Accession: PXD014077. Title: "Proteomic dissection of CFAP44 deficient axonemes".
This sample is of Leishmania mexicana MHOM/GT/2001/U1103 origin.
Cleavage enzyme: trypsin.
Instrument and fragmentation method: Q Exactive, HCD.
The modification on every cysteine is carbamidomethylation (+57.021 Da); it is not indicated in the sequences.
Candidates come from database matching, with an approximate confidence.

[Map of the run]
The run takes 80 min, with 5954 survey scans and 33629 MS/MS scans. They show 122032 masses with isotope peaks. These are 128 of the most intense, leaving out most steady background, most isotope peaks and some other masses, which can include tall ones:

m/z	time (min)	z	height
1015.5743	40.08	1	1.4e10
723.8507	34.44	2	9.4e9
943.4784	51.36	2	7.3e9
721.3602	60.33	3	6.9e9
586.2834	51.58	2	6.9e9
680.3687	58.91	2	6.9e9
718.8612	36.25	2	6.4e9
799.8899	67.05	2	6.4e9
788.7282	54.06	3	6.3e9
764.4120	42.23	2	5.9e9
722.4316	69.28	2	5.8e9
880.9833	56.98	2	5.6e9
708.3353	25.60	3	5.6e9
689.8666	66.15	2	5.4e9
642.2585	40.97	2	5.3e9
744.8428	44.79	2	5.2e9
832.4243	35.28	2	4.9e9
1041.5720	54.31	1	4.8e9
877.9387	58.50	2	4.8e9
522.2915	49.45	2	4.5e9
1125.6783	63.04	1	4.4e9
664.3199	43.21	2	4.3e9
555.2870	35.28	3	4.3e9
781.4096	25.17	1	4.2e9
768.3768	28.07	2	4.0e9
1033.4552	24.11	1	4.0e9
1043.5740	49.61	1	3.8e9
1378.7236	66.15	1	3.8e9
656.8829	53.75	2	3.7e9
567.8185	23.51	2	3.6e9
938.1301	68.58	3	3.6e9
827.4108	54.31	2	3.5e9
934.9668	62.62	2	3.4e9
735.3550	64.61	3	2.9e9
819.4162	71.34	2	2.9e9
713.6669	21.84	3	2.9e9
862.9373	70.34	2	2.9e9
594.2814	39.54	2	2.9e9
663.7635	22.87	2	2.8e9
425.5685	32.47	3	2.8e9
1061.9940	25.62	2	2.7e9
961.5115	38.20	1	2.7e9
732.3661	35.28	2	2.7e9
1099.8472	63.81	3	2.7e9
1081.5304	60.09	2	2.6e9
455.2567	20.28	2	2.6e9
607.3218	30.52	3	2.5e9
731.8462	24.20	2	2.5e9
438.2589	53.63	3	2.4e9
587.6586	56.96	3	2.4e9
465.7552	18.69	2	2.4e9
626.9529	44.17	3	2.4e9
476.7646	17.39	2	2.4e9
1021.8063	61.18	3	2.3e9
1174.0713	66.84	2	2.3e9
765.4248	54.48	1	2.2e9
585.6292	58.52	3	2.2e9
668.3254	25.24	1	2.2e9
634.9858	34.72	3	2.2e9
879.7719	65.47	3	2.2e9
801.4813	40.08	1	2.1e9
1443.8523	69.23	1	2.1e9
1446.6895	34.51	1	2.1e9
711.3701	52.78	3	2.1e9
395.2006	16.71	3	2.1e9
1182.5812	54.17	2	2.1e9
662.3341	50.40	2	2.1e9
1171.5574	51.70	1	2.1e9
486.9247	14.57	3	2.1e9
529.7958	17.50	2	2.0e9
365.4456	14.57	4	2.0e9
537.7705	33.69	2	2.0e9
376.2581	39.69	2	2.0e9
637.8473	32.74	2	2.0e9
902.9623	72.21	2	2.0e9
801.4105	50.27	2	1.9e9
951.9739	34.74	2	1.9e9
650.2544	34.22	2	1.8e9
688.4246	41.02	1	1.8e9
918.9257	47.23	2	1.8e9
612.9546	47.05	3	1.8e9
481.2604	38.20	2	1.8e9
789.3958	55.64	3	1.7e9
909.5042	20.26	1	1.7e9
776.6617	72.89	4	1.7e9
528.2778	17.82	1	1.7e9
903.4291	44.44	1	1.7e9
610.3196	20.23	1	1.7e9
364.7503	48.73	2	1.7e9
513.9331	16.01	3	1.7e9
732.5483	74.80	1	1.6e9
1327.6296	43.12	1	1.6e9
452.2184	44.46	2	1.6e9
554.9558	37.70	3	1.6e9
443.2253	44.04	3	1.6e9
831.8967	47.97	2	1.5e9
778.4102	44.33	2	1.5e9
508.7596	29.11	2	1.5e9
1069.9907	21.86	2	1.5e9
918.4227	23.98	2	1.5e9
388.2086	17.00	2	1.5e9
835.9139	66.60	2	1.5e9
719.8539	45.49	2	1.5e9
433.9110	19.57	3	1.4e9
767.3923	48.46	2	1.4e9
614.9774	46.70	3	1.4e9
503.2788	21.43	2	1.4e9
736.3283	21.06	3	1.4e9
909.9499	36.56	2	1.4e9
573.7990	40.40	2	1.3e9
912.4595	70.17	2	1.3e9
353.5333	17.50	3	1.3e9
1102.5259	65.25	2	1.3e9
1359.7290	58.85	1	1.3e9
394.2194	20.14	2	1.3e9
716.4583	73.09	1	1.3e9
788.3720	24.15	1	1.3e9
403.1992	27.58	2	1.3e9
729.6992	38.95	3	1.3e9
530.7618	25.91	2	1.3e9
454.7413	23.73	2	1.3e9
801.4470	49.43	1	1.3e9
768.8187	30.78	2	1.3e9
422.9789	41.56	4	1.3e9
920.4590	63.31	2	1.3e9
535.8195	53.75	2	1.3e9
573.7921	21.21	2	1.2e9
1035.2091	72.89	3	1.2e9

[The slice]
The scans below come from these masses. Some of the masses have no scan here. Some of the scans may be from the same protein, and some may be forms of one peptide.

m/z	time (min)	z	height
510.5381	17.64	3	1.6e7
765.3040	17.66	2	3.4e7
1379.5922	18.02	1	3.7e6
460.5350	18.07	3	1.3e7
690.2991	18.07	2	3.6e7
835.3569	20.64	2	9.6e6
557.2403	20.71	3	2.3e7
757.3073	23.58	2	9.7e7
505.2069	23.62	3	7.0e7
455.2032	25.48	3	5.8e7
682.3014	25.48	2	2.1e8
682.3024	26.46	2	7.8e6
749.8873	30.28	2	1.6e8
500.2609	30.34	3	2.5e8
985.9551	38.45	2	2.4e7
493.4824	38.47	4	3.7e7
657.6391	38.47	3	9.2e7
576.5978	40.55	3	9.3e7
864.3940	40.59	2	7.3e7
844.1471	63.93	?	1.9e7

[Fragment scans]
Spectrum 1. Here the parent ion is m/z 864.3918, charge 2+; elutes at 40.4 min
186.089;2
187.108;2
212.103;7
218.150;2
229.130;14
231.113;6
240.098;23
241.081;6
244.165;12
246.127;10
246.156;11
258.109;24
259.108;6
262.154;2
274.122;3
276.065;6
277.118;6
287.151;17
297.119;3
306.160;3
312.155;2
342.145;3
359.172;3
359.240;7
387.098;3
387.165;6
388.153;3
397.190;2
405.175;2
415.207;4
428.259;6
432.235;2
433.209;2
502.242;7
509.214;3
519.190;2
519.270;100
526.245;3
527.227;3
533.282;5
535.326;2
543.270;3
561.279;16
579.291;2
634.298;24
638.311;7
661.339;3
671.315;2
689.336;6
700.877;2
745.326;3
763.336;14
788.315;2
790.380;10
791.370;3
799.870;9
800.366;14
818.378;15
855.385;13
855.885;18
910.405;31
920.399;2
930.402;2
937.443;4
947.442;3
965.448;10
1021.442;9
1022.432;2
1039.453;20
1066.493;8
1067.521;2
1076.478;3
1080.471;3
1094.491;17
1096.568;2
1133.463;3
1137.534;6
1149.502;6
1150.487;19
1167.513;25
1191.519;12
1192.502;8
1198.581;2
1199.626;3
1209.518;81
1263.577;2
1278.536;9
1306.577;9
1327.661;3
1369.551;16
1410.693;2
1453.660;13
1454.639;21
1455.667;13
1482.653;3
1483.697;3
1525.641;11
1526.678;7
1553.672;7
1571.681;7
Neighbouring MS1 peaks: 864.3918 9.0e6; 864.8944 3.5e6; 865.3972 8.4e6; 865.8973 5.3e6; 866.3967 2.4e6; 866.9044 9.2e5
Fragment assignments: y4 = 519.27 | b9 = 1209.52 | y7 = 910.41 | y9 = 1167.51 | y5 = 634.30 | b2 = 258.11 | b2-H2O = 240.10 | y8 = 1039.45 | y9-NH3 = 1150.49 | parent-NH3++ = 855.89 | b8 = 1094.49 | b10 = 1369.55 | b4 = 561.28 | b6 = 818.38 | y6 = 763.34 | y2-NH3 = 229.13 | b6-H2O = 800.37 | parent-H2O++ = 855.39 | y11-NH3 = 1453.66 | b9-H2O = 1191.52 | y2 = 246.16 | a6 = 790.38 | int. CI-CO = 246.13 | b7 = 965.45 | y12++ = 799.87 | y10-NH3 = 1306.58 | y8-H2O = 1021.44 | a8 = 1066.49 | b9-NH3 = 1192.50 | b12 = 1553.67 | y3 = 359.24 | y4-NH3 = 502.24 | b3-H2O = 387.17 | int. EF = 277.12 | b5 = 689.34 | y9-H2O = 1149.50 | int. DC = 276.07 | int. EF-H2O = 259.11 | b2-NH3 = 241.08 | a4 = 533.28 | int. CI = 274.12 | b4-H2O = 543.27 | b8-H2O = 1076.48 | y6-H2O = 745.33 | b7-H2O = 947.44 | a5 = 661.34 | b3-NH3 = 388.15 | int. QFR = 432.24 | y8-NH3 = 1022.43 | b3 = 405.18
Plausible peptides:
1. EQFRQEFEDCIAR (99%)
From: Trichohyalin-plectin-homology domain-containing protein (LMXM_36_4910, E9ATS5)

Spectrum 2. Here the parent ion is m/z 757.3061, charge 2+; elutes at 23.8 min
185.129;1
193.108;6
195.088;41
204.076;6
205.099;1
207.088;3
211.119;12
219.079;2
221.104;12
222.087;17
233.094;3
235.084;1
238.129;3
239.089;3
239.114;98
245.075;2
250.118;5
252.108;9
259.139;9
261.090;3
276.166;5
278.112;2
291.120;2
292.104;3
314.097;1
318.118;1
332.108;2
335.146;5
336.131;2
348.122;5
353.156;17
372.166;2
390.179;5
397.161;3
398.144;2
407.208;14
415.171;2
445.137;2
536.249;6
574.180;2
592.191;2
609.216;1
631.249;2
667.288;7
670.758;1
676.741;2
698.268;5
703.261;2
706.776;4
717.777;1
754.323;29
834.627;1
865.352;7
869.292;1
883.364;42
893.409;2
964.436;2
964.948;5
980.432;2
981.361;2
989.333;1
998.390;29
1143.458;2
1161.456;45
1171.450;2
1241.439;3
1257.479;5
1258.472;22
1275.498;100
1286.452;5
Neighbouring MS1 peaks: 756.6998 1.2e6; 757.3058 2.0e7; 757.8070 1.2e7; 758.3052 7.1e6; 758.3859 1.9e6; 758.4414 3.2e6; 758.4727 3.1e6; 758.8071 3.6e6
Fragment assignments: y10 = 1275.50 | b2 = 239.11 | y9 = 1161.46 | y7 = 883.36 | y6 = 754.32 | y8 = 998.39 | y10-NH3 = 1258.47 | b3 = 353.16 | y3 = 407.21 | a2 = 211.12 | b2-H2O = 221.10 | int. HN = 252.11 | y2-NH3 = 259.14 | y7-H2O = 865.35 | y5 = 667.29 | y4 = 536.25 | y2 = 276.17 | y10-H2O = 1257.48 | b3-H2O = 335.15 | y11-NH3++ = 698.27 | y3-NH3 = 390.18 | int. NY-CO = 250.12 | int. ESM = 348.12 | y11++ = 706.78 | int. ME = 261.09 | int. MT = 233.09 | b3-NH3 = 336.13 | y8-NH3 = 981.36 | int. NY = 278.11 | int. SM = 219.08 | int. HNY = 415.17 | b5 = 631.25 | int. DE = 245.08 | int. DES = 332.11 | int. DES-H2O = 314.10 | int. MT-CO = 205.10
Plausible peptides:
1. THNYDESMEMTR (99%)
From: Trichohyalin-plectin-homology domain-containing protein (LMXM_36_4910, E9ATS5)

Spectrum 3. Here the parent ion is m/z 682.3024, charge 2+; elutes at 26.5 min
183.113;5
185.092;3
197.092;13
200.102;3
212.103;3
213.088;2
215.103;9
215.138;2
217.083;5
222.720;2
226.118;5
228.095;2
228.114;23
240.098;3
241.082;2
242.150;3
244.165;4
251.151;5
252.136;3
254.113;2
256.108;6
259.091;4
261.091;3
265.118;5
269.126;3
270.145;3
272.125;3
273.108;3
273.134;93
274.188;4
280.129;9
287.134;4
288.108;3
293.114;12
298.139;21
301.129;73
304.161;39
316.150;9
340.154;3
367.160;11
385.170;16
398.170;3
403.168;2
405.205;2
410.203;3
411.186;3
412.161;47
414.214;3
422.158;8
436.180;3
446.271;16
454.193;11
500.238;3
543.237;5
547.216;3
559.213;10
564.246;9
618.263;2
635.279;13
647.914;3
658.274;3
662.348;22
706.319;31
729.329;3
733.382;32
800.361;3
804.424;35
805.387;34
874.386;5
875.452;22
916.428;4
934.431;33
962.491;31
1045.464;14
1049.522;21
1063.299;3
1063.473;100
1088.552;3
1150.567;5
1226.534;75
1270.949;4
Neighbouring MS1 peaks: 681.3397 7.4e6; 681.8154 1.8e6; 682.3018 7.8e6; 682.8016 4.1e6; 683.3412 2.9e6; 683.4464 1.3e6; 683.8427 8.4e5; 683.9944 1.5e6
Fragment assignments: y9 = 1063.47 | a2 = 273.13 | y10 = 1226.53 | b2 = 301.13 | b3-H2O = 412.16 | y2 = 304.16 | y7 = 805.39 | y8 = 934.43 | y6 = 706.32 | y9-H2O = 1045.46 | y5 = 635.28 | int. YE = 293.11 | b4 = 559.21 | y4 = 564.25 | int. YEE = 422.16 | int. YE-CO = 265.12 | y2-NH3 = 287.13 | int. EE = 259.09 | y8-H2O = 916.43 | int. VAA = 242.15 | y4-NH3 = 547.22 | b6 = 729.33 | b7 = 800.36 | b5 = 658.27 | int. ME = 261.09 | int. EE-H2O = 241.08 | y5-NH3 = 618.26
Plausible peptides:
1. HYEEVAAMEER (99%)
From: Trichohyalin-plectin-homology domain-containing protein (LMXM_36_4910, E9ATS5)

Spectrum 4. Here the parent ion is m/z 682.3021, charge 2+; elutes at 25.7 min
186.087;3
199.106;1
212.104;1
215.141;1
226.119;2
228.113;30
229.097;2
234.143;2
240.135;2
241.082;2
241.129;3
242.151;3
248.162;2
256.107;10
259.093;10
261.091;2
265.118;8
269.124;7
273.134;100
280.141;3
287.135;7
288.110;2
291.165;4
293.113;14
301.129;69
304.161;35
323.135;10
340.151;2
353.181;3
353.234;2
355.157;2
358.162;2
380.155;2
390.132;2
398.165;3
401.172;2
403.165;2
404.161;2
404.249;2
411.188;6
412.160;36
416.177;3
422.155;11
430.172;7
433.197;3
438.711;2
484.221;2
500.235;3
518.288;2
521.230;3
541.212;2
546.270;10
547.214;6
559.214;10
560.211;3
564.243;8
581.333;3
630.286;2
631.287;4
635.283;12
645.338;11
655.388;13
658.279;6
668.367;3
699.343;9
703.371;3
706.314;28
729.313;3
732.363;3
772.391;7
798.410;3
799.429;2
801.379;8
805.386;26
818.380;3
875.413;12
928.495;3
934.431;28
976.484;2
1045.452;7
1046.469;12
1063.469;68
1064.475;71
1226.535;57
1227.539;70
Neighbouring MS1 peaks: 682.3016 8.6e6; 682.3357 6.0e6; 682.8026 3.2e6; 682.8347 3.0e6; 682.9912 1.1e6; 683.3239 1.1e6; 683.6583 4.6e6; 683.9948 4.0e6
The same precursor as scan 3. Shared peaks include scan 3's y2, y4, y5, y6, y7, y8, y9 and y10.
Fragment assignments: a2 = 273.13 | y9 isotope = 1064.48 | y10 isotope = 1227.54 | b2 = 301.13 | y9 = 1063.47 | y10 = 1226.54 | b3-H2O = 412.16 | y2 = 304.16 | y8 = 934.43 | y6 = 706.31 | y7 = 805.39 | int. YE = 293.11 | y5 = 635.28 | int. YEE = 422.16 | int. EE = 259.09 | b4 = 559.21 | y4 = 564.24 | int. YE-CO = 265.12 | b3 = 430.17 | y9-H2O = 1045.45 | y2-NH3 = 287.14 | b5 = 658.28 | y4-NH3 = 547.21 | b6 = 729.31 | int. VAA = 242.15 | y3-NH3 = 416.18 | int. EEV-H2O = 340.15 | int. EE-H2O = 241.08 | int. ME = 261.09 | a5 = 630.29 | int. AAME = 403.17 | int. MEE = 390.13 | int. EEV = 358.16
Plausible peptides:
1. HYEEVAAMEER (99%)
From: Trichohyalin-plectin-homology domain-containing protein (LMXM_36_4910, E9ATS5)

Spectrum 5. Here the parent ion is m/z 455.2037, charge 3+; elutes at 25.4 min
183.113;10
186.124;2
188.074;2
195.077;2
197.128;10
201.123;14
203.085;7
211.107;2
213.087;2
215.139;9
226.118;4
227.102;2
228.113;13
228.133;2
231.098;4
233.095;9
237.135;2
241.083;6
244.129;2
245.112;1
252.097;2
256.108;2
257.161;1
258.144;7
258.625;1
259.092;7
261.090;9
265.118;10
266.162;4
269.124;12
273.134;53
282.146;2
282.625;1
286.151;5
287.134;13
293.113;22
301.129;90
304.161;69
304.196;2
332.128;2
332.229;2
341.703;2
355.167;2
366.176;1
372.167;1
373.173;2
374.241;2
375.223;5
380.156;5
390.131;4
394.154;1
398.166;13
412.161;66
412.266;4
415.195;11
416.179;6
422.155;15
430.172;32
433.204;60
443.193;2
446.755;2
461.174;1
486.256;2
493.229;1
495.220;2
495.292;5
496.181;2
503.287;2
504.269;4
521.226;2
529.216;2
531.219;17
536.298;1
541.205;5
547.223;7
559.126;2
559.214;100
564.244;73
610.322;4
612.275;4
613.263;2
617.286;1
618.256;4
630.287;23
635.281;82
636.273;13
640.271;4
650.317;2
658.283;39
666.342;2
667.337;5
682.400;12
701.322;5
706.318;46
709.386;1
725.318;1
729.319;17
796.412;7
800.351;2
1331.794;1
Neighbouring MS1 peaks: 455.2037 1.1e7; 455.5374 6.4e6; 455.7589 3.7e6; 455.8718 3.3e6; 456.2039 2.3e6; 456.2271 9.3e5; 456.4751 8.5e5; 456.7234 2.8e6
The same neutral mass as scan 4, in a different charge state and at about the same time. The peaks in common include that scan's b3, b4, b5, b6, y2, y4, y5 and y6.
Fragment assignments: b4 = 559.21 | b2 = 301.13 | y5 = 635.28 | y4 = 564.24 | y2 = 304.16 | b3-H2O = 412.16 | y3 = 433.20 | a2 = 273.13 | y6 = 706.32 | b5 = 658.28 | b3 = 430.17 | a5 = 630.29 | int. YE = 293.11 | b6 = 729.32 | a4 = 531.22 | int. YEE = 422.16 | y2-NH3 = 287.13 | y3-H2O = 415.20 | int. YE-CO = 265.12 | int. ME = 261.09 | int. ME-CO = 233.10 | int. AM = 203.09 | int. EE = 259.09 | y4-NH3 = 547.22 | y3-NH3 = 416.18 | int. EE-H2O = 241.08 | a6 = 701.32 | b4-H2O = 541.21 | y2-H2O = 286.15 | b5-H2O = 640.27 | int. EE-CO = 231.10 | y5-NH3 = 618.26 | int. MEE = 390.13 | int. AME = 332.13 | b7 = 800.35 | int. YEEV = 521.23 | y4++ = 282.63
Plausible peptides:
1. HYEEVAAMEER (99%)
From: Trichohyalin-plectin-homology domain-containing protein (LMXM_36_4910, E9ATS5)

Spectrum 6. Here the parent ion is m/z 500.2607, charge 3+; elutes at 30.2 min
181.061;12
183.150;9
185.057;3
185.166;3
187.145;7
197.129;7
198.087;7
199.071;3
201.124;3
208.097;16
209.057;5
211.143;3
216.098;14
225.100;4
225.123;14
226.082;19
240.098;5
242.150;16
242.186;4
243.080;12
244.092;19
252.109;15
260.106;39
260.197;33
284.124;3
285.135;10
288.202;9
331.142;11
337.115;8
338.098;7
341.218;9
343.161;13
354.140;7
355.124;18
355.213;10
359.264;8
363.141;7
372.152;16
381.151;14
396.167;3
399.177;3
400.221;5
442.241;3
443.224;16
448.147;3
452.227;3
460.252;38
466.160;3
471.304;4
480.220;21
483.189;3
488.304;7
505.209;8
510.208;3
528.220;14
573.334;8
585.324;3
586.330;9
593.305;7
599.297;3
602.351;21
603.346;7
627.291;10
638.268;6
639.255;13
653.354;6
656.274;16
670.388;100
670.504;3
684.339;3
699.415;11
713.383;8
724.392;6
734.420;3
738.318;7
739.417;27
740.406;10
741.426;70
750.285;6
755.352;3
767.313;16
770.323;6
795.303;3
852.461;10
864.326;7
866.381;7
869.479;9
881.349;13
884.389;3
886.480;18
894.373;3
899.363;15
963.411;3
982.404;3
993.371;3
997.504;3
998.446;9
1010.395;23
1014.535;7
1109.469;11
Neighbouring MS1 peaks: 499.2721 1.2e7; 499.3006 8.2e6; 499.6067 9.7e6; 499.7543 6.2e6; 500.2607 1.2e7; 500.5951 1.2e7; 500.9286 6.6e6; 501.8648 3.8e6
Fragment assignments: y2 = 260.20 | y6 = 739.42 | y5 = 602.35 | y7 = 886.48 | b2 = 242.15 | b2-NH3 = 225.12 | y3 = 359.26 | y4 = 488.30 | y8 = 1014.54 | y2-H2O = 242.19 | y5-NH3 = 585.32 | y8-NH3 = 997.50 | y11-H2O++ = 684.34
Plausible peptides:
1. LQNEQFHNEVLK (90%)
From: Trichohyalin-plectin-homology domain-containing protein (LMXM_36_4910, E9ATS5)

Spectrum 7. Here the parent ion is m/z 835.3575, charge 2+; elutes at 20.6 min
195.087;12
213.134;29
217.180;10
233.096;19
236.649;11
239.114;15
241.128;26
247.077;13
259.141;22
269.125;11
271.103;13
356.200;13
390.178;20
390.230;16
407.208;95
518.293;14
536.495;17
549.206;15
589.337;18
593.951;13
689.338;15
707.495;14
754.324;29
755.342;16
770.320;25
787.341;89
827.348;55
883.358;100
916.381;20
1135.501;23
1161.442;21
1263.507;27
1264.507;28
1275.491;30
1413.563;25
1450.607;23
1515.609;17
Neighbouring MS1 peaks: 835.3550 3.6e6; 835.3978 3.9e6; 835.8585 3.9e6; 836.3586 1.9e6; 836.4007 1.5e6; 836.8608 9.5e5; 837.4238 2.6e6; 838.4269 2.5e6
Relative to scan 2, the neutral mass is about 156.10 Da heavier. Recurring here: that scan's y3, y6, y7, y9 and y10. Shifted by that mass: scan 2's b5 to 787.34 (b6 here).
Fragment assignments: y7 = 883.36 | y3 = 407.21 | b6 = 787.34 | y10 = 1275.49 | y6 = 754.32 | b10 isotope = 1264.51 | b10 = 1263.51 | b2-NH3 = 241.13 | b6-NH3 = 770.32 | y2-NH3 = 259.14 | y9 = 1161.44 | b7 = 916.38 | y3-NH3 = 390.18 | int. MT = 233.10 | int. TH = 239.11
Plausible peptides:
1. RTHNYDESMEMTR (90%)
From: Trichohyalin-plectin-homology domain-containing protein (LMXM_36_4910, E9ATS5)

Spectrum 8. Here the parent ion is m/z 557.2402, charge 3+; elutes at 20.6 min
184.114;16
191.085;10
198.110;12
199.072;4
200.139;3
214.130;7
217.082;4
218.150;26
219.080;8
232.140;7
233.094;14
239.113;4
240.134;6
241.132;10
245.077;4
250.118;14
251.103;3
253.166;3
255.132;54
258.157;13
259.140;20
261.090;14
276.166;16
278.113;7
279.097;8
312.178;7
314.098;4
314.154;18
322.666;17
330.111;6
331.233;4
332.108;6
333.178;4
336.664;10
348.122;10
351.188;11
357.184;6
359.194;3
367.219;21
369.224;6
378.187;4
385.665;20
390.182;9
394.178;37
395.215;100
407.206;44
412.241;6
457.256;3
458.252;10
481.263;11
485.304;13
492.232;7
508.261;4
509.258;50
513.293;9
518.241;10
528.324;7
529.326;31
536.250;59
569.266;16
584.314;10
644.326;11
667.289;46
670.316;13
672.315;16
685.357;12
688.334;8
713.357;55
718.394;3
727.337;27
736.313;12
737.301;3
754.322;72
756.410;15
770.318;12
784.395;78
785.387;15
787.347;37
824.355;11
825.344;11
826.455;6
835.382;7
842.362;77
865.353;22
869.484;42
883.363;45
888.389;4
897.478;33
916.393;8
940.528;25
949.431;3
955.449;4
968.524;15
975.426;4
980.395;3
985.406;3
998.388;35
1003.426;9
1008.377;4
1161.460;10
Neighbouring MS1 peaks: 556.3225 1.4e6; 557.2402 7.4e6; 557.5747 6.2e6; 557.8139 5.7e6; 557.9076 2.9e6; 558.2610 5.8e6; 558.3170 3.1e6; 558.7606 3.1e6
The same neutral mass as scan 7, at another charge and at about the same time. Recurring here: scan 7's b6, b7, y3, y6, y7 and y9.
Fragment assignments: b3 = 395.22 | y6 = 754.32 | y4 = 536.25 | b4++ = 255.13 | b4 = 509.26 | y5 = 667.29 | y7 = 883.36 | y3 = 407.21 | b6++ = 394.18 | b6 = 787.35 | y8 = 998.39 | y7-H2O = 865.35 | a3 = 367.22 | b6-NH3++ = 385.67 | y2-NH3 = 259.14 | y2 = 276.17 | b5 = 672.32 | int. MT = 233.09 | int. ME = 261.09 | int. NY-CO = 250.12 | b2 = 258.16 | b3++ = 198.11 | y6-H2O = 736.31 | b6-NH3 = 770.32 | a4 = 481.26 | a5 = 644.33 | b5++ = 336.66 | y4-H2O = 518.24 | b2-NH3 = 241.13 | int. SM-CO = 191.09 | y9 = 1161.46 | int. ESM = 348.12 | y3-NH3 = 390.18 | b8 = 1003.43 | int. YD = 279.10 | int. SM = 219.08 | b7 = 916.39 | b4-NH3 = 492.23 | int. NY = 278.11 | int. DES = 332.11 | int. ESM-H2O = 330.11 | int. DE = 245.08 | b3-NH3 = 378.19 | int. TH = 239.11 | int. ES = 217.08 | int. DES-H2O = 314.10 | a8 = 975.43 | a7 = 888.39 | int. ES-H2O = 199.07 | int. YD-CO = 251.10 | b8-H2O = 985.41 | y6-NH3 = 737.30
Plausible peptides:
1. RTHNYDESMEMTR (99%)
From: Trichohyalin-plectin-homology domain-containing protein (LMXM_36_4910, E9ATS5)
Apparently also in the isolation window: LRDAGAEALAK [z=2] - y2 = 218.15 | y3 = 331.23 | b6 = 584.31 | b7 = 713.36 | b8 = 784.40 | b9 = 897.48

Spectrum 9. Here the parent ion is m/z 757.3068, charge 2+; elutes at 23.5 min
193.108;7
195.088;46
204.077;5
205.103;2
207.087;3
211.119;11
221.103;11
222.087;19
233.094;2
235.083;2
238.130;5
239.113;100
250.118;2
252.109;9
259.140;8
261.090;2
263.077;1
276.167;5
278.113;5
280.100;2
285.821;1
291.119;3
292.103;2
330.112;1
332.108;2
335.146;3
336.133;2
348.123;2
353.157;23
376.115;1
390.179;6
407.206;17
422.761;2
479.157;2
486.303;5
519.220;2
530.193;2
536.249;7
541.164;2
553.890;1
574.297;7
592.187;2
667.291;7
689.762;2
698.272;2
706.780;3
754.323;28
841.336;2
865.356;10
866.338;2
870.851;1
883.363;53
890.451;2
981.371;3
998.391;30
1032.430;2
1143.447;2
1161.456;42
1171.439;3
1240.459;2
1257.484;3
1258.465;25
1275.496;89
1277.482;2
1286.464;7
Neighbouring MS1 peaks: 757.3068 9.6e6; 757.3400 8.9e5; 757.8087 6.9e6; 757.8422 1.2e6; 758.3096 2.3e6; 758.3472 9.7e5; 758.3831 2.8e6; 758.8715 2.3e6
Same precursor as scan 2 and at about the same time. Recurring here: scan 2's y4, y5, y6, y7, y8, y9, y10 and y11++.
Fragment assignments: b2 = 239.11 | y10 = 1275.50 | y7 = 883.36 | y9 = 1161.46 | y8 = 998.39 | y6 = 754.32 | y10-NH3 = 1258.47 | b3 = 353.16 | y3 = 407.21 | a2 = 211.12 | b2-H2O = 221.10 | y7-H2O = 865.36 | int. HN = 252.11 | y2-NH3 = 259.14 | y4 = 536.25 | y5 = 667.29 | y3-NH3 = 390.18 | y2 = 276.17 | int. NY = 278.11 | y10-H2O = 1257.48 | b3-H2O = 335.15 | y11++ = 706.78 | y8-NH3 = 981.37 | b3-NH3 = 336.13 | y11-NH3++ = 698.27 | int. ESM = 348.12 | int. ME = 261.09 | y9-H2O = 1143.45 | int. MT = 233.09 | y4-NH3 = 519.22 | int. NY-CO = 250.12 | int. DES = 332.11 | y7-NH3 = 866.34 | int. ESM-H2O = 330.11
Plausible peptides:
1. THNYDESMEMTR (99%)
From: Trichohyalin-plectin-homology domain-containing protein (LMXM_36_4910, E9ATS5)

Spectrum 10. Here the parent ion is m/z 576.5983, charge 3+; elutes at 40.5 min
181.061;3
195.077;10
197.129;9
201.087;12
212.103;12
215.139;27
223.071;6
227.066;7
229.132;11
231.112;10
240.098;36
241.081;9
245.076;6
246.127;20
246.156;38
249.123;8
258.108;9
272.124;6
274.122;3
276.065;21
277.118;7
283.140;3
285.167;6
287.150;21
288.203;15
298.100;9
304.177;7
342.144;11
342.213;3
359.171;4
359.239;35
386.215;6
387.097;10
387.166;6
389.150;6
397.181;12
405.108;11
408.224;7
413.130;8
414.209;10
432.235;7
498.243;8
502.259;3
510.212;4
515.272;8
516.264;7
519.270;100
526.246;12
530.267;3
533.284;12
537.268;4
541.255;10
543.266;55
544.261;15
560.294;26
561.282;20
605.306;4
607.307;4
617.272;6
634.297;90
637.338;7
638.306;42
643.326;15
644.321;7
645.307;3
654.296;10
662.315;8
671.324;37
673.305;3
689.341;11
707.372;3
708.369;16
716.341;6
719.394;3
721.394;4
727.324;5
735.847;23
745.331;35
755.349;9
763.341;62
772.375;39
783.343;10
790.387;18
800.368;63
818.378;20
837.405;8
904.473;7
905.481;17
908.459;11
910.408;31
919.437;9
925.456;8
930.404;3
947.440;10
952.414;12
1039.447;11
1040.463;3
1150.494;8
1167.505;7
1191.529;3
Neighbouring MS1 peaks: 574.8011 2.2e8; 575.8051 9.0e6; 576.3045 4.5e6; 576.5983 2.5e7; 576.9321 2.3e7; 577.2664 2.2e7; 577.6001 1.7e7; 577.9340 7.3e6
The same neutral mass as scan 1, in a different charge state and at about the same time. Recurring here: scan 1's y2, y3, y4, y5, y6, y7, y8 and y9.
Fragment assignments: y4 = 519.27 | y5 = 634.30 | b6-H2O = 800.37 | y6 = 763.34 | b4-H2O = 543.27 | y2 = 246.16 | b5-H2O = 671.32 | b2-H2O = 240.10 | y3 = 359.24 | y6-H2O = 745.33 | y7 = 910.41 | int. QFRQ = 560.29 | y11++ = 735.85 | int. DC = 276.07 | int. CI-CO = 246.13 | b4 = 561.28 | b6 = 818.38 | a6 = 790.39 | a4 = 533.28 | int. EDC = 405.11 | y2-NH3 = 229.13 | y8 = 1039.45 | b5 = 689.34 | int. EDC-H2O = 387.10 | b7-H2O = 947.44 | int. RQE = 414.21 | b2-NH3 = 241.08 | b2 = 258.11 | y10++ = 662.32 | int. EF-CO = 249.12 | int. EF = 277.12 | y9 = 1167.51 | int. QFR = 432.24 | int. ED-H2O = 227.07 | int. FR = 304.18 | b3-H2O = 387.17 | y5-NH3 = 617.27 | int. DCI = 389.15 | int. ED = 245.08 | int. RQ = 285.17 | y11-NH3++ = 727.32 | y3-NH3 = 342.21 | int. CI = 274.12
Plausible peptides:
1. EQFRQEFEDCIAR (99%)
From: Trichohyalin-plectin-homology domain-containing protein (LMXM_36_4910, E9ATS5)

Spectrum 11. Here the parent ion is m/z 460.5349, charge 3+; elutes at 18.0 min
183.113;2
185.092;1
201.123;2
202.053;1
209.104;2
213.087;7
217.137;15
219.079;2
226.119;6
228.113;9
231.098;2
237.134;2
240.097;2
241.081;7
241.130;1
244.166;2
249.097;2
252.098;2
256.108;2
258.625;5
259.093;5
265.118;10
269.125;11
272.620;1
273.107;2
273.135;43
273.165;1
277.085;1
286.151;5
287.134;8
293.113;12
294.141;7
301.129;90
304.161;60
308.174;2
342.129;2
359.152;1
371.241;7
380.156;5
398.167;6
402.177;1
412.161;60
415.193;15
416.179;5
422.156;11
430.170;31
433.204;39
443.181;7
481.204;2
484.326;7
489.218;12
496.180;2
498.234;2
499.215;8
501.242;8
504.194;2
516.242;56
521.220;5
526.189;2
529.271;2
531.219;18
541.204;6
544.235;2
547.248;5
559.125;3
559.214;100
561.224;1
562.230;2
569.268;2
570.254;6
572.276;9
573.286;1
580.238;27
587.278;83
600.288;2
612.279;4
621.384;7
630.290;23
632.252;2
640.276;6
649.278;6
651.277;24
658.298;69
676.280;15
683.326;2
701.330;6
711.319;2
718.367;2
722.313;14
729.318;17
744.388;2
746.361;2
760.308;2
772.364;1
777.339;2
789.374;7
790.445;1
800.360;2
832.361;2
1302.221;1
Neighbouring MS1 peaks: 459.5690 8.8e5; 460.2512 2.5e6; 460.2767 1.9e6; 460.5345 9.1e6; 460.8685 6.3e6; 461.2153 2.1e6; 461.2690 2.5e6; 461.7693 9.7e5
Relative to scan 3, the neutral mass is about 15.99 Da heavier. The peaks in common include scan 3's b2, b4, b6, b7 and y2. Moved by the same mass: scan 3's y4 to 580.24, y5 to 651.28, y6 to 722.31.
Fragment assignments: b4 = 559.21 | b2 = 301.13 | y5-CH4SO = 587.28 | y2 = 304.16 | b3-H2O = 412.16 | y4-CH4SO = 516.24 | a2 = 273.14 | y3 = 433.20 | b3 = 430.17 | y4 = 580.24 | y5 = 651.28 | a4 = 531.22 | b6 = 729.32 | y3-H2O = 415.19 | y6 = 722.31 | int. YE = 293.11 | int. YEE = 422.16 | int. YE-CO = 265.12 | y2-NH3 = 287.13 | int. EE-H2O = 241.08 | b5-H2O = 640.28 | b4-H2O = 541.20 | int. YEEV = 521.22 | int. EE = 259.09 | y2-H2O = 286.15 | y3-NH3 = 416.18 | int. EE-CO = 231.10 | b7 = 800.36 | int. AM[+15.9949] = 219.08 | y4-H2O = 562.23 | a3 = 402.18 | int. M[+15.9949]E = 277.09 | a7 = 772.36
Plausible peptides:
1. HYEEVAAM[+15.9949]EER (99%)
From: Trichohyalin-plectin-homology domain-containing protein (LMXM_36_4910, E9ATS5)

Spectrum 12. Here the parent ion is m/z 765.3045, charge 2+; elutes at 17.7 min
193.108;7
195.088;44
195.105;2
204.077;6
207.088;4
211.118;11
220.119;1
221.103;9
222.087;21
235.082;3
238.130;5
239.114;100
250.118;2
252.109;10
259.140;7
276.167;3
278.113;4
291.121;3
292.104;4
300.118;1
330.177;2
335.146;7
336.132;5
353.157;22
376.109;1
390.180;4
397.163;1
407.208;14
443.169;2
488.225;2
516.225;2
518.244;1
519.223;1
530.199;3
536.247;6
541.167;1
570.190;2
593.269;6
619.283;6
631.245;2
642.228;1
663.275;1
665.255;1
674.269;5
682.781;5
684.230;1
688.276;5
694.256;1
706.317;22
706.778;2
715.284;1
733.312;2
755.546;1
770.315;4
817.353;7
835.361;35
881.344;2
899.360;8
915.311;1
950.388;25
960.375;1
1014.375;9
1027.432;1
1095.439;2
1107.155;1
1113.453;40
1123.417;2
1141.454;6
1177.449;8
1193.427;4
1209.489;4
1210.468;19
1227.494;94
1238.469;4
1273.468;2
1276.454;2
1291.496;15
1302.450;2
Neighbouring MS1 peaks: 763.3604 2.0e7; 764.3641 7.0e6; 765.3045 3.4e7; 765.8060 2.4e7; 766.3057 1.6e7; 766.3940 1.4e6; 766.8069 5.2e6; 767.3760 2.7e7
Against scan 9, this peptide measures about 16.00 Da heavier. Shared peaks include that scan's b2, b3, y2, y3 and y4. Moved by the same mass: that scan's y6 to 770.32, y7 to 899.36, y8 to 1014.38, y9 to 1177.45, y10 to 1291.50.
Fragment assignments: b2 = 239.11 | y10-CH4SO = 1227.49 | y9-CH4SO = 1113.45 | y7-CH4SO = 835.36 | y8-CH4SO = 950.39 | y6-CH4SO = 706.32 | b3 = 353.16 | y10 = 1291.50 | y3 = 407.21 | a2 = 211.12 | b2-H2O = 221.10 | y8 = 1014.38 | y9 = 1177.45 | y7 = 899.36 | y2-NH3 = 259.14 | b3-H2O = 335.15 | y4 = 536.25 | y5-CH4SO = 619.28 | b3-NH3 = 336.13 | y6 = 770.32 | y3-NH3 = 390.18 | y2 = 276.17 | int. HNYD = 530.20 | y7-H2O = 881.34 | b5 = 631.25 | y10-H2O = 1273.47 | b4 = 516.23 | a4 = 488.23 | y4-H2O = 518.24 | y4-NH3 = 519.22
Plausible peptides:
1. THNYDESM[+15.9949]EMTR (99%)
From: Trichohyalin-plectin-homology domain-containing protein (LMXM_36_4910, E9ATS5)

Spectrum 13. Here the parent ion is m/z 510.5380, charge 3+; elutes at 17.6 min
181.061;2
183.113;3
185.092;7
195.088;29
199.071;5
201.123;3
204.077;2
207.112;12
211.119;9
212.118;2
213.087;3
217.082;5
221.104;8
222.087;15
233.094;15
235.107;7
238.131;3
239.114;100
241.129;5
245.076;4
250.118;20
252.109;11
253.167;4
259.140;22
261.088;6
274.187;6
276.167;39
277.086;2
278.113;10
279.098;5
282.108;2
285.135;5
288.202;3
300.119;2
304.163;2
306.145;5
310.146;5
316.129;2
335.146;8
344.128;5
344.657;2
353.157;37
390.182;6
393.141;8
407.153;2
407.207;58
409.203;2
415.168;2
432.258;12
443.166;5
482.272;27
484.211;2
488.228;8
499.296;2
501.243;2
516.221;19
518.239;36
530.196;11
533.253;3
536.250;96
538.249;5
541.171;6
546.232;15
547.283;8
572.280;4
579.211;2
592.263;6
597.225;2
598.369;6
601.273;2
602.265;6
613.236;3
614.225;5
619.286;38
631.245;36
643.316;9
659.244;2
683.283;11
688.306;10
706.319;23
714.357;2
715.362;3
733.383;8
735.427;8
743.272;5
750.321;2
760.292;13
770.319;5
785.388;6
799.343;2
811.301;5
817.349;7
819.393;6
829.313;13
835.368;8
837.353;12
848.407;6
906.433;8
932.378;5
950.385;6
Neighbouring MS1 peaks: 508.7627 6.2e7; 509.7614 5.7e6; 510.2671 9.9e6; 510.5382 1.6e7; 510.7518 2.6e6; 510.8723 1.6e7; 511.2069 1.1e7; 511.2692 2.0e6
The same neutral mass as scan 12, in a different charge state and at about the same time. The peaks in common include that scan's b2, b3, b4, b5, y2, y3, y4 and y6.
Fragment assignments: b2 = 239.11 | y4 = 536.25 | y3 = 407.21 | y2 = 276.17 | y5-CH4SO = 619.29 | b3 = 353.16 | y4-H2O = 518.24 | b5 = 631.25 | y6-CH4SO = 706.32 | y2-NH3 = 259.14 | int. NY-CO = 250.12 | b4 = 516.22 | int. MT = 233.09 | b7-H2O = 829.31 | b6 = 760.29 | y5 = 683.28 | int. HNYD = 530.20 | int. HN = 252.11 | int. NY = 278.11 | a2 = 211.12 | b3-H2O = 335.15 | int. NYD = 393.14 | b2-H2O = 221.10 | a4 = 488.23 | y8-CH4SO = 950.39 | y3-NH3 = 390.18 | int. ES = 217.08 | int. ES-H2O = 199.07 | int. YD = 279.10 | y6 = 770.32 | b5-NH3 = 614.23 | int. DE = 245.08 | b5-H2O = 613.24 | int. M[+15.9949]E = 277.09 | b5++ = 316.13
Plausible peptides:
1. THNYDESM[+15.9949]EMTR (99%)
From: Trichohyalin-plectin-homology domain-containing protein (LMXM_36_4910, E9ATS5)

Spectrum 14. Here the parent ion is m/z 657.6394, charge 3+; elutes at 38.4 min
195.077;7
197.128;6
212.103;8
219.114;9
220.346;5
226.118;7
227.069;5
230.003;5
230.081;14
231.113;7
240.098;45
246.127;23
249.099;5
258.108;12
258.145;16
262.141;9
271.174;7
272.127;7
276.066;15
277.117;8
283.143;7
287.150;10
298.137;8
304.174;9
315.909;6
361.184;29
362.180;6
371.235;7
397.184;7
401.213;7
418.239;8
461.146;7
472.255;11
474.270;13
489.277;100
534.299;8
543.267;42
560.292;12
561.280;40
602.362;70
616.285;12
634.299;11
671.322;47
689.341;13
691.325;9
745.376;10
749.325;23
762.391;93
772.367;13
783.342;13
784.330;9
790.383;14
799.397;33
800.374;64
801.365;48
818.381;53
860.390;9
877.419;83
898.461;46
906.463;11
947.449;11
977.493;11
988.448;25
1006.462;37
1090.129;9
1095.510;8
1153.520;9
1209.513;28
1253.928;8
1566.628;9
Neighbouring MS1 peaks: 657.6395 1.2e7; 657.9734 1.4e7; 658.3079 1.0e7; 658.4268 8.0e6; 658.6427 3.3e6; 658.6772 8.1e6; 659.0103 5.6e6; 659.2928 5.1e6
Compared with scan 10, the neutral mass is about 243.12 Da heavier. The peaks in common include that scan's b2, b4, b5 and b6. Shifted by that mass: scan 10's y2 to 489.28 (y4 here), y3 to 602.36 (y5 here), y4 to 762.39 (y6 here), y5 to 877.42 (y7 here), y6 to 1006.46 (y8 here).
Fragment assignments: y4 = 489.28 | y6 = 762.39 | y7 = 877.42 | y5 = 602.36 | b6-H2O = 800.37 | b6 = 818.38 | b5-H2O = 671.32 | b2-H2O = 240.10 | b4-H2O = 543.27 | b4 = 561.28 | y8 = 1006.46 | b9 = 1209.51 | y8-H2O = 988.45 | int. DC = 276.07 | a6 = 790.38 | b5 = 689.34 | int. QFRQ = 560.29 | b2 = 258.11 | b7-H2O = 947.45 | y4-NH3 = 472.26 | y6-NH3 = 745.38 | y9 = 1153.52 | int. FR = 304.17 | y7-NH3 = 860.39 | y2 = 262.14 | int. EF = 277.12 | y3 = 418.24 | y3-NH3 = 401.21
Plausible peptides:
1. EQFRQEFEDCIARDK (99%)
From: Trichohyalin-plectin-homology domain-containing protein (LMXM_36_4910, E9ATS5)

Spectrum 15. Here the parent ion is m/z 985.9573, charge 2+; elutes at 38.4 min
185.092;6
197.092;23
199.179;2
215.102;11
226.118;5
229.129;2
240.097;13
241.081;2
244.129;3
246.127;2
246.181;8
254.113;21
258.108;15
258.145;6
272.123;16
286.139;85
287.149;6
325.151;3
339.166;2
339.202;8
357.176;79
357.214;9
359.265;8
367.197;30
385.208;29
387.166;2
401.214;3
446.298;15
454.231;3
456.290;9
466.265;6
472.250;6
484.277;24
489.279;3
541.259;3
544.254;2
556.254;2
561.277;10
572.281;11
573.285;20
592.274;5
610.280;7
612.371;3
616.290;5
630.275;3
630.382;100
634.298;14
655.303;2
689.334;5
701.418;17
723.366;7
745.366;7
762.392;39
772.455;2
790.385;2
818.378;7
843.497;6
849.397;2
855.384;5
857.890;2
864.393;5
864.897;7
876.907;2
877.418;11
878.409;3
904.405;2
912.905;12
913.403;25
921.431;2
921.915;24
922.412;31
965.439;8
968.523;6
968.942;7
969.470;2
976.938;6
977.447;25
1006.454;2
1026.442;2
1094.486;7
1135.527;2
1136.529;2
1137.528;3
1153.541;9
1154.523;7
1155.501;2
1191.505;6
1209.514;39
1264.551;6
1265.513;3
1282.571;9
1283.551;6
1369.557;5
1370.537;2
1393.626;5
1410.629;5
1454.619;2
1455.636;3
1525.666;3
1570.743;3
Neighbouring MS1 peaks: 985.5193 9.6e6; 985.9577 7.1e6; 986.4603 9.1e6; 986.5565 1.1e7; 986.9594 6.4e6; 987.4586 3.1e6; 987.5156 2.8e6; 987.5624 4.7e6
Same neutral mass as scan 14, in a different charge state and at about the same time. Shared peaks include scan 14's b5, b6, b9, y4, y6, y7, y8 and y9.
Fragment assignments: y6 = 762.39 | b9 = 1209.51 | parent-NH3++ = 977.45 | b14++ isotope = 913.40 | b2 = 258.11 | b2-H2O = 240.10 | b14++ = 912.91 | y7 = 877.42 | b4 = 561.28 | y10 = 1282.57 | y9 = 1153.54 | b7 = 965.44 | b6 = 818.38 | b8 = 1094.49 | y6-NH3 = 745.37 | y4-NH3 = 472.25 | parent-H2O++ = 976.94 | y10-H2O = 1264.55 | b9-H2O = 1191.51 | y11 = 1410.63 | b5 = 689.33 | b13++ = 855.38 | b10 = 1369.56 | y4 = 489.28 | y3-NH3 = 401.21 | y9-H2O 2nd isotope = 1137.53 | y2-H2O = 244.13 | y9-H2O isotope = 1136.53 | a6 = 790.39 | y8 = 1006.45 | y14++ = 921.43 | b3-H2O = 387.17 | b4-NH3 = 544.25 | y9-H2O = 1135.53 | b2-NH3 = 241.08
Plausible peptides:
1. EQFRQEFEDCIARDK (99%)
From: Trichohyalin-plectin-homology domain-containing protein (LMXM_36_4910, E9ATS5)

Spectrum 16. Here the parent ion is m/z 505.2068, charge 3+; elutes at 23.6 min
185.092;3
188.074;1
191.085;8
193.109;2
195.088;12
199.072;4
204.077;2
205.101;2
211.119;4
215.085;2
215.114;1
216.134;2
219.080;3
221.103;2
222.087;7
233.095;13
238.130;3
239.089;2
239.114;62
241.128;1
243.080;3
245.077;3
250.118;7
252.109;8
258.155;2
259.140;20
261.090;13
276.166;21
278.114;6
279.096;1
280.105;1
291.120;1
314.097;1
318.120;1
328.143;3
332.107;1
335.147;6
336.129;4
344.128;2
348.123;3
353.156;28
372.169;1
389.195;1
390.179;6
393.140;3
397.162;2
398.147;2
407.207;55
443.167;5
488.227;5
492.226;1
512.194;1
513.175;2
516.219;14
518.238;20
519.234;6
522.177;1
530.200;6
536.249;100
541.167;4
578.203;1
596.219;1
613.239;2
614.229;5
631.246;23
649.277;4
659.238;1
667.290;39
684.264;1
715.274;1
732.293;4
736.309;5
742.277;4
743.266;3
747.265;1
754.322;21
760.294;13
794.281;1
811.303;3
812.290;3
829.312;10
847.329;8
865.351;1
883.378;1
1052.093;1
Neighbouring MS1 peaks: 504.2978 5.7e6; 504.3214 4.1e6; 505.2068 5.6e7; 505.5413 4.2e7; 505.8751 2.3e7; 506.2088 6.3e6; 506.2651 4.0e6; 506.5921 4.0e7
Same neutral mass as scan 9, in a different charge state and at about the same time. Recurring here: scan 9's b2, b3, y2, y3, y4, y5 and y6.
Fragment assignments: y4 = 536.25 | b2 = 239.11 | y3 = 407.21 | y5 = 667.29 | b3 = 353.16 | b5 = 631.25 | y6 = 754.32 | y2 = 276.17 | y4-H2O = 518.24 | y2-NH3 = 259.14 | b4 = 516.22 | int. ME = 261.09 | int. MT = 233.10 | b6 = 760.29 | b7-H2O = 829.31 | b7 = 847.33 | int. SM-CO = 191.09 | int. HN = 252.11 | int. NY-CO = 250.12 | int. HNYD = 530.20 | b3-H2O = 335.15 | int. NY = 278.11 | y3-NH3 = 390.18 | y6-H2O = 736.31 | a4 = 488.23 | a2 = 211.12 | b6-H2O = 742.28 | a6 = 732.29 | y5-H2O = 649.28 | b3-NH3 = 336.13 | int. NYD = 393.14 | int. ME-H2O = 243.08 | int. ESM = 348.12 | int. SM = 219.08 | int. DE = 245.08 | b6-NH3 = 743.27 | b2-H2O = 221.10 | int. MT-CO = 205.10 | int. MT-H2O = 215.09 | b5-H2O = 613.24 | y2-H2O = 258.16 | int. YD = 279.10 | y7-H2O = 865.35 | int. DES = 332.11 | y3-H2O = 389.20 | int. DES-H2O = 314.10
Plausible peptides:
1. THNYDESMEMTR (99%)
From: Trichohyalin-plectin-homology domain-containing protein (LMXM_36_4910, E9ATS5)

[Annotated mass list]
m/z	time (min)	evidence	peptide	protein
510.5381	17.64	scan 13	THNYDESM[+15.9949]EMTR	Trichohyalin-plectin-homology domain-containing protein (E9ATS5)
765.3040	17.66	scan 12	THNYDESM[+15.9949]EMTR	Trichohyalin-plectin-homology domain-containing protein (E9ATS5)
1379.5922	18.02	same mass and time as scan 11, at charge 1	HYEEVAAM[+15.9949]EER	Trichohyalin-plectin-homology domain-containing protein (E9ATS5)
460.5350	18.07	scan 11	HYEEVAAM[+15.9949]EER	Trichohyalin-plectin-homology domain-containing protein (E9ATS5)
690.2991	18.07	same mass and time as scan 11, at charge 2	HYEEVAAM[+15.9949]EER	Trichohyalin-plectin-homology domain-containing protein (E9ATS5)
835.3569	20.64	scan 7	RTHNYDESMEMTR	Trichohyalin-plectin-homology domain-containing protein (E9ATS5)
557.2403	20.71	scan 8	RTHNYDESMEMTR	Trichohyalin-plectin-homology domain-containing protein (E9ATS5)
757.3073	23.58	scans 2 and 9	THNYDESMEMTR	Trichohyalin-plectin-homology domain-containing protein (E9ATS5)
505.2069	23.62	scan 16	THNYDESMEMTR	Trichohyalin-plectin-homology domain-containing protein (E9ATS5)
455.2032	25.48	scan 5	HYEEVAAMEER	Trichohyalin-plectin-homology domain-containing protein (E9ATS5)
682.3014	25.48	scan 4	HYEEVAAMEER	Trichohyalin-plectin-homology domain-containing protein (E9ATS5)
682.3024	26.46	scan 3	HYEEVAAMEER	Trichohyalin-plectin-homology domain-containing protein (E9ATS5)
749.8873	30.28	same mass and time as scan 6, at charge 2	LQNEQFHNEVLK	Trichohyalin-plectin-homology domain-containing protein (E9ATS5)
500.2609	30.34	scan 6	LQNEQFHNEVLK	Trichohyalin-plectin-homology domain-containing protein (E9ATS5)
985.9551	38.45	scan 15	EQFRQEFEDCIARDK	Trichohyalin-plectin-homology domain-containing protein (E9ATS5)
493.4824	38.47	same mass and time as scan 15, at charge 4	EQFRQEFEDCIARDK	Trichohyalin-plectin-homology domain-containing protein (E9ATS5)
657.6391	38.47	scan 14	EQFRQEFEDCIARDK	Trichohyalin-plectin-homology domain-containing protein (E9ATS5)
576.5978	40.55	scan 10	EQFRQEFEDCIAR	Trichohyalin-plectin-homology domain-containing protein (E9ATS5)
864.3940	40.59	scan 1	EQFRQEFEDCIAR	Trichohyalin-plectin-homology domain-containing protein (E9ATS5)
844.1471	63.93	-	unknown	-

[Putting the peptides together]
- Scans 1, 2, 3, 4, 5, 6, 7, 8, 9, 10, 11, 12, 13, 14, 15 and 16: 6 peptides of Trichohyalin-plectin-homology domain-containing protein (LMXM_36_4910, E9ATS5). These scans cover residues 231-242, 251-261, 278-292 and 296-308 of its 360 residues.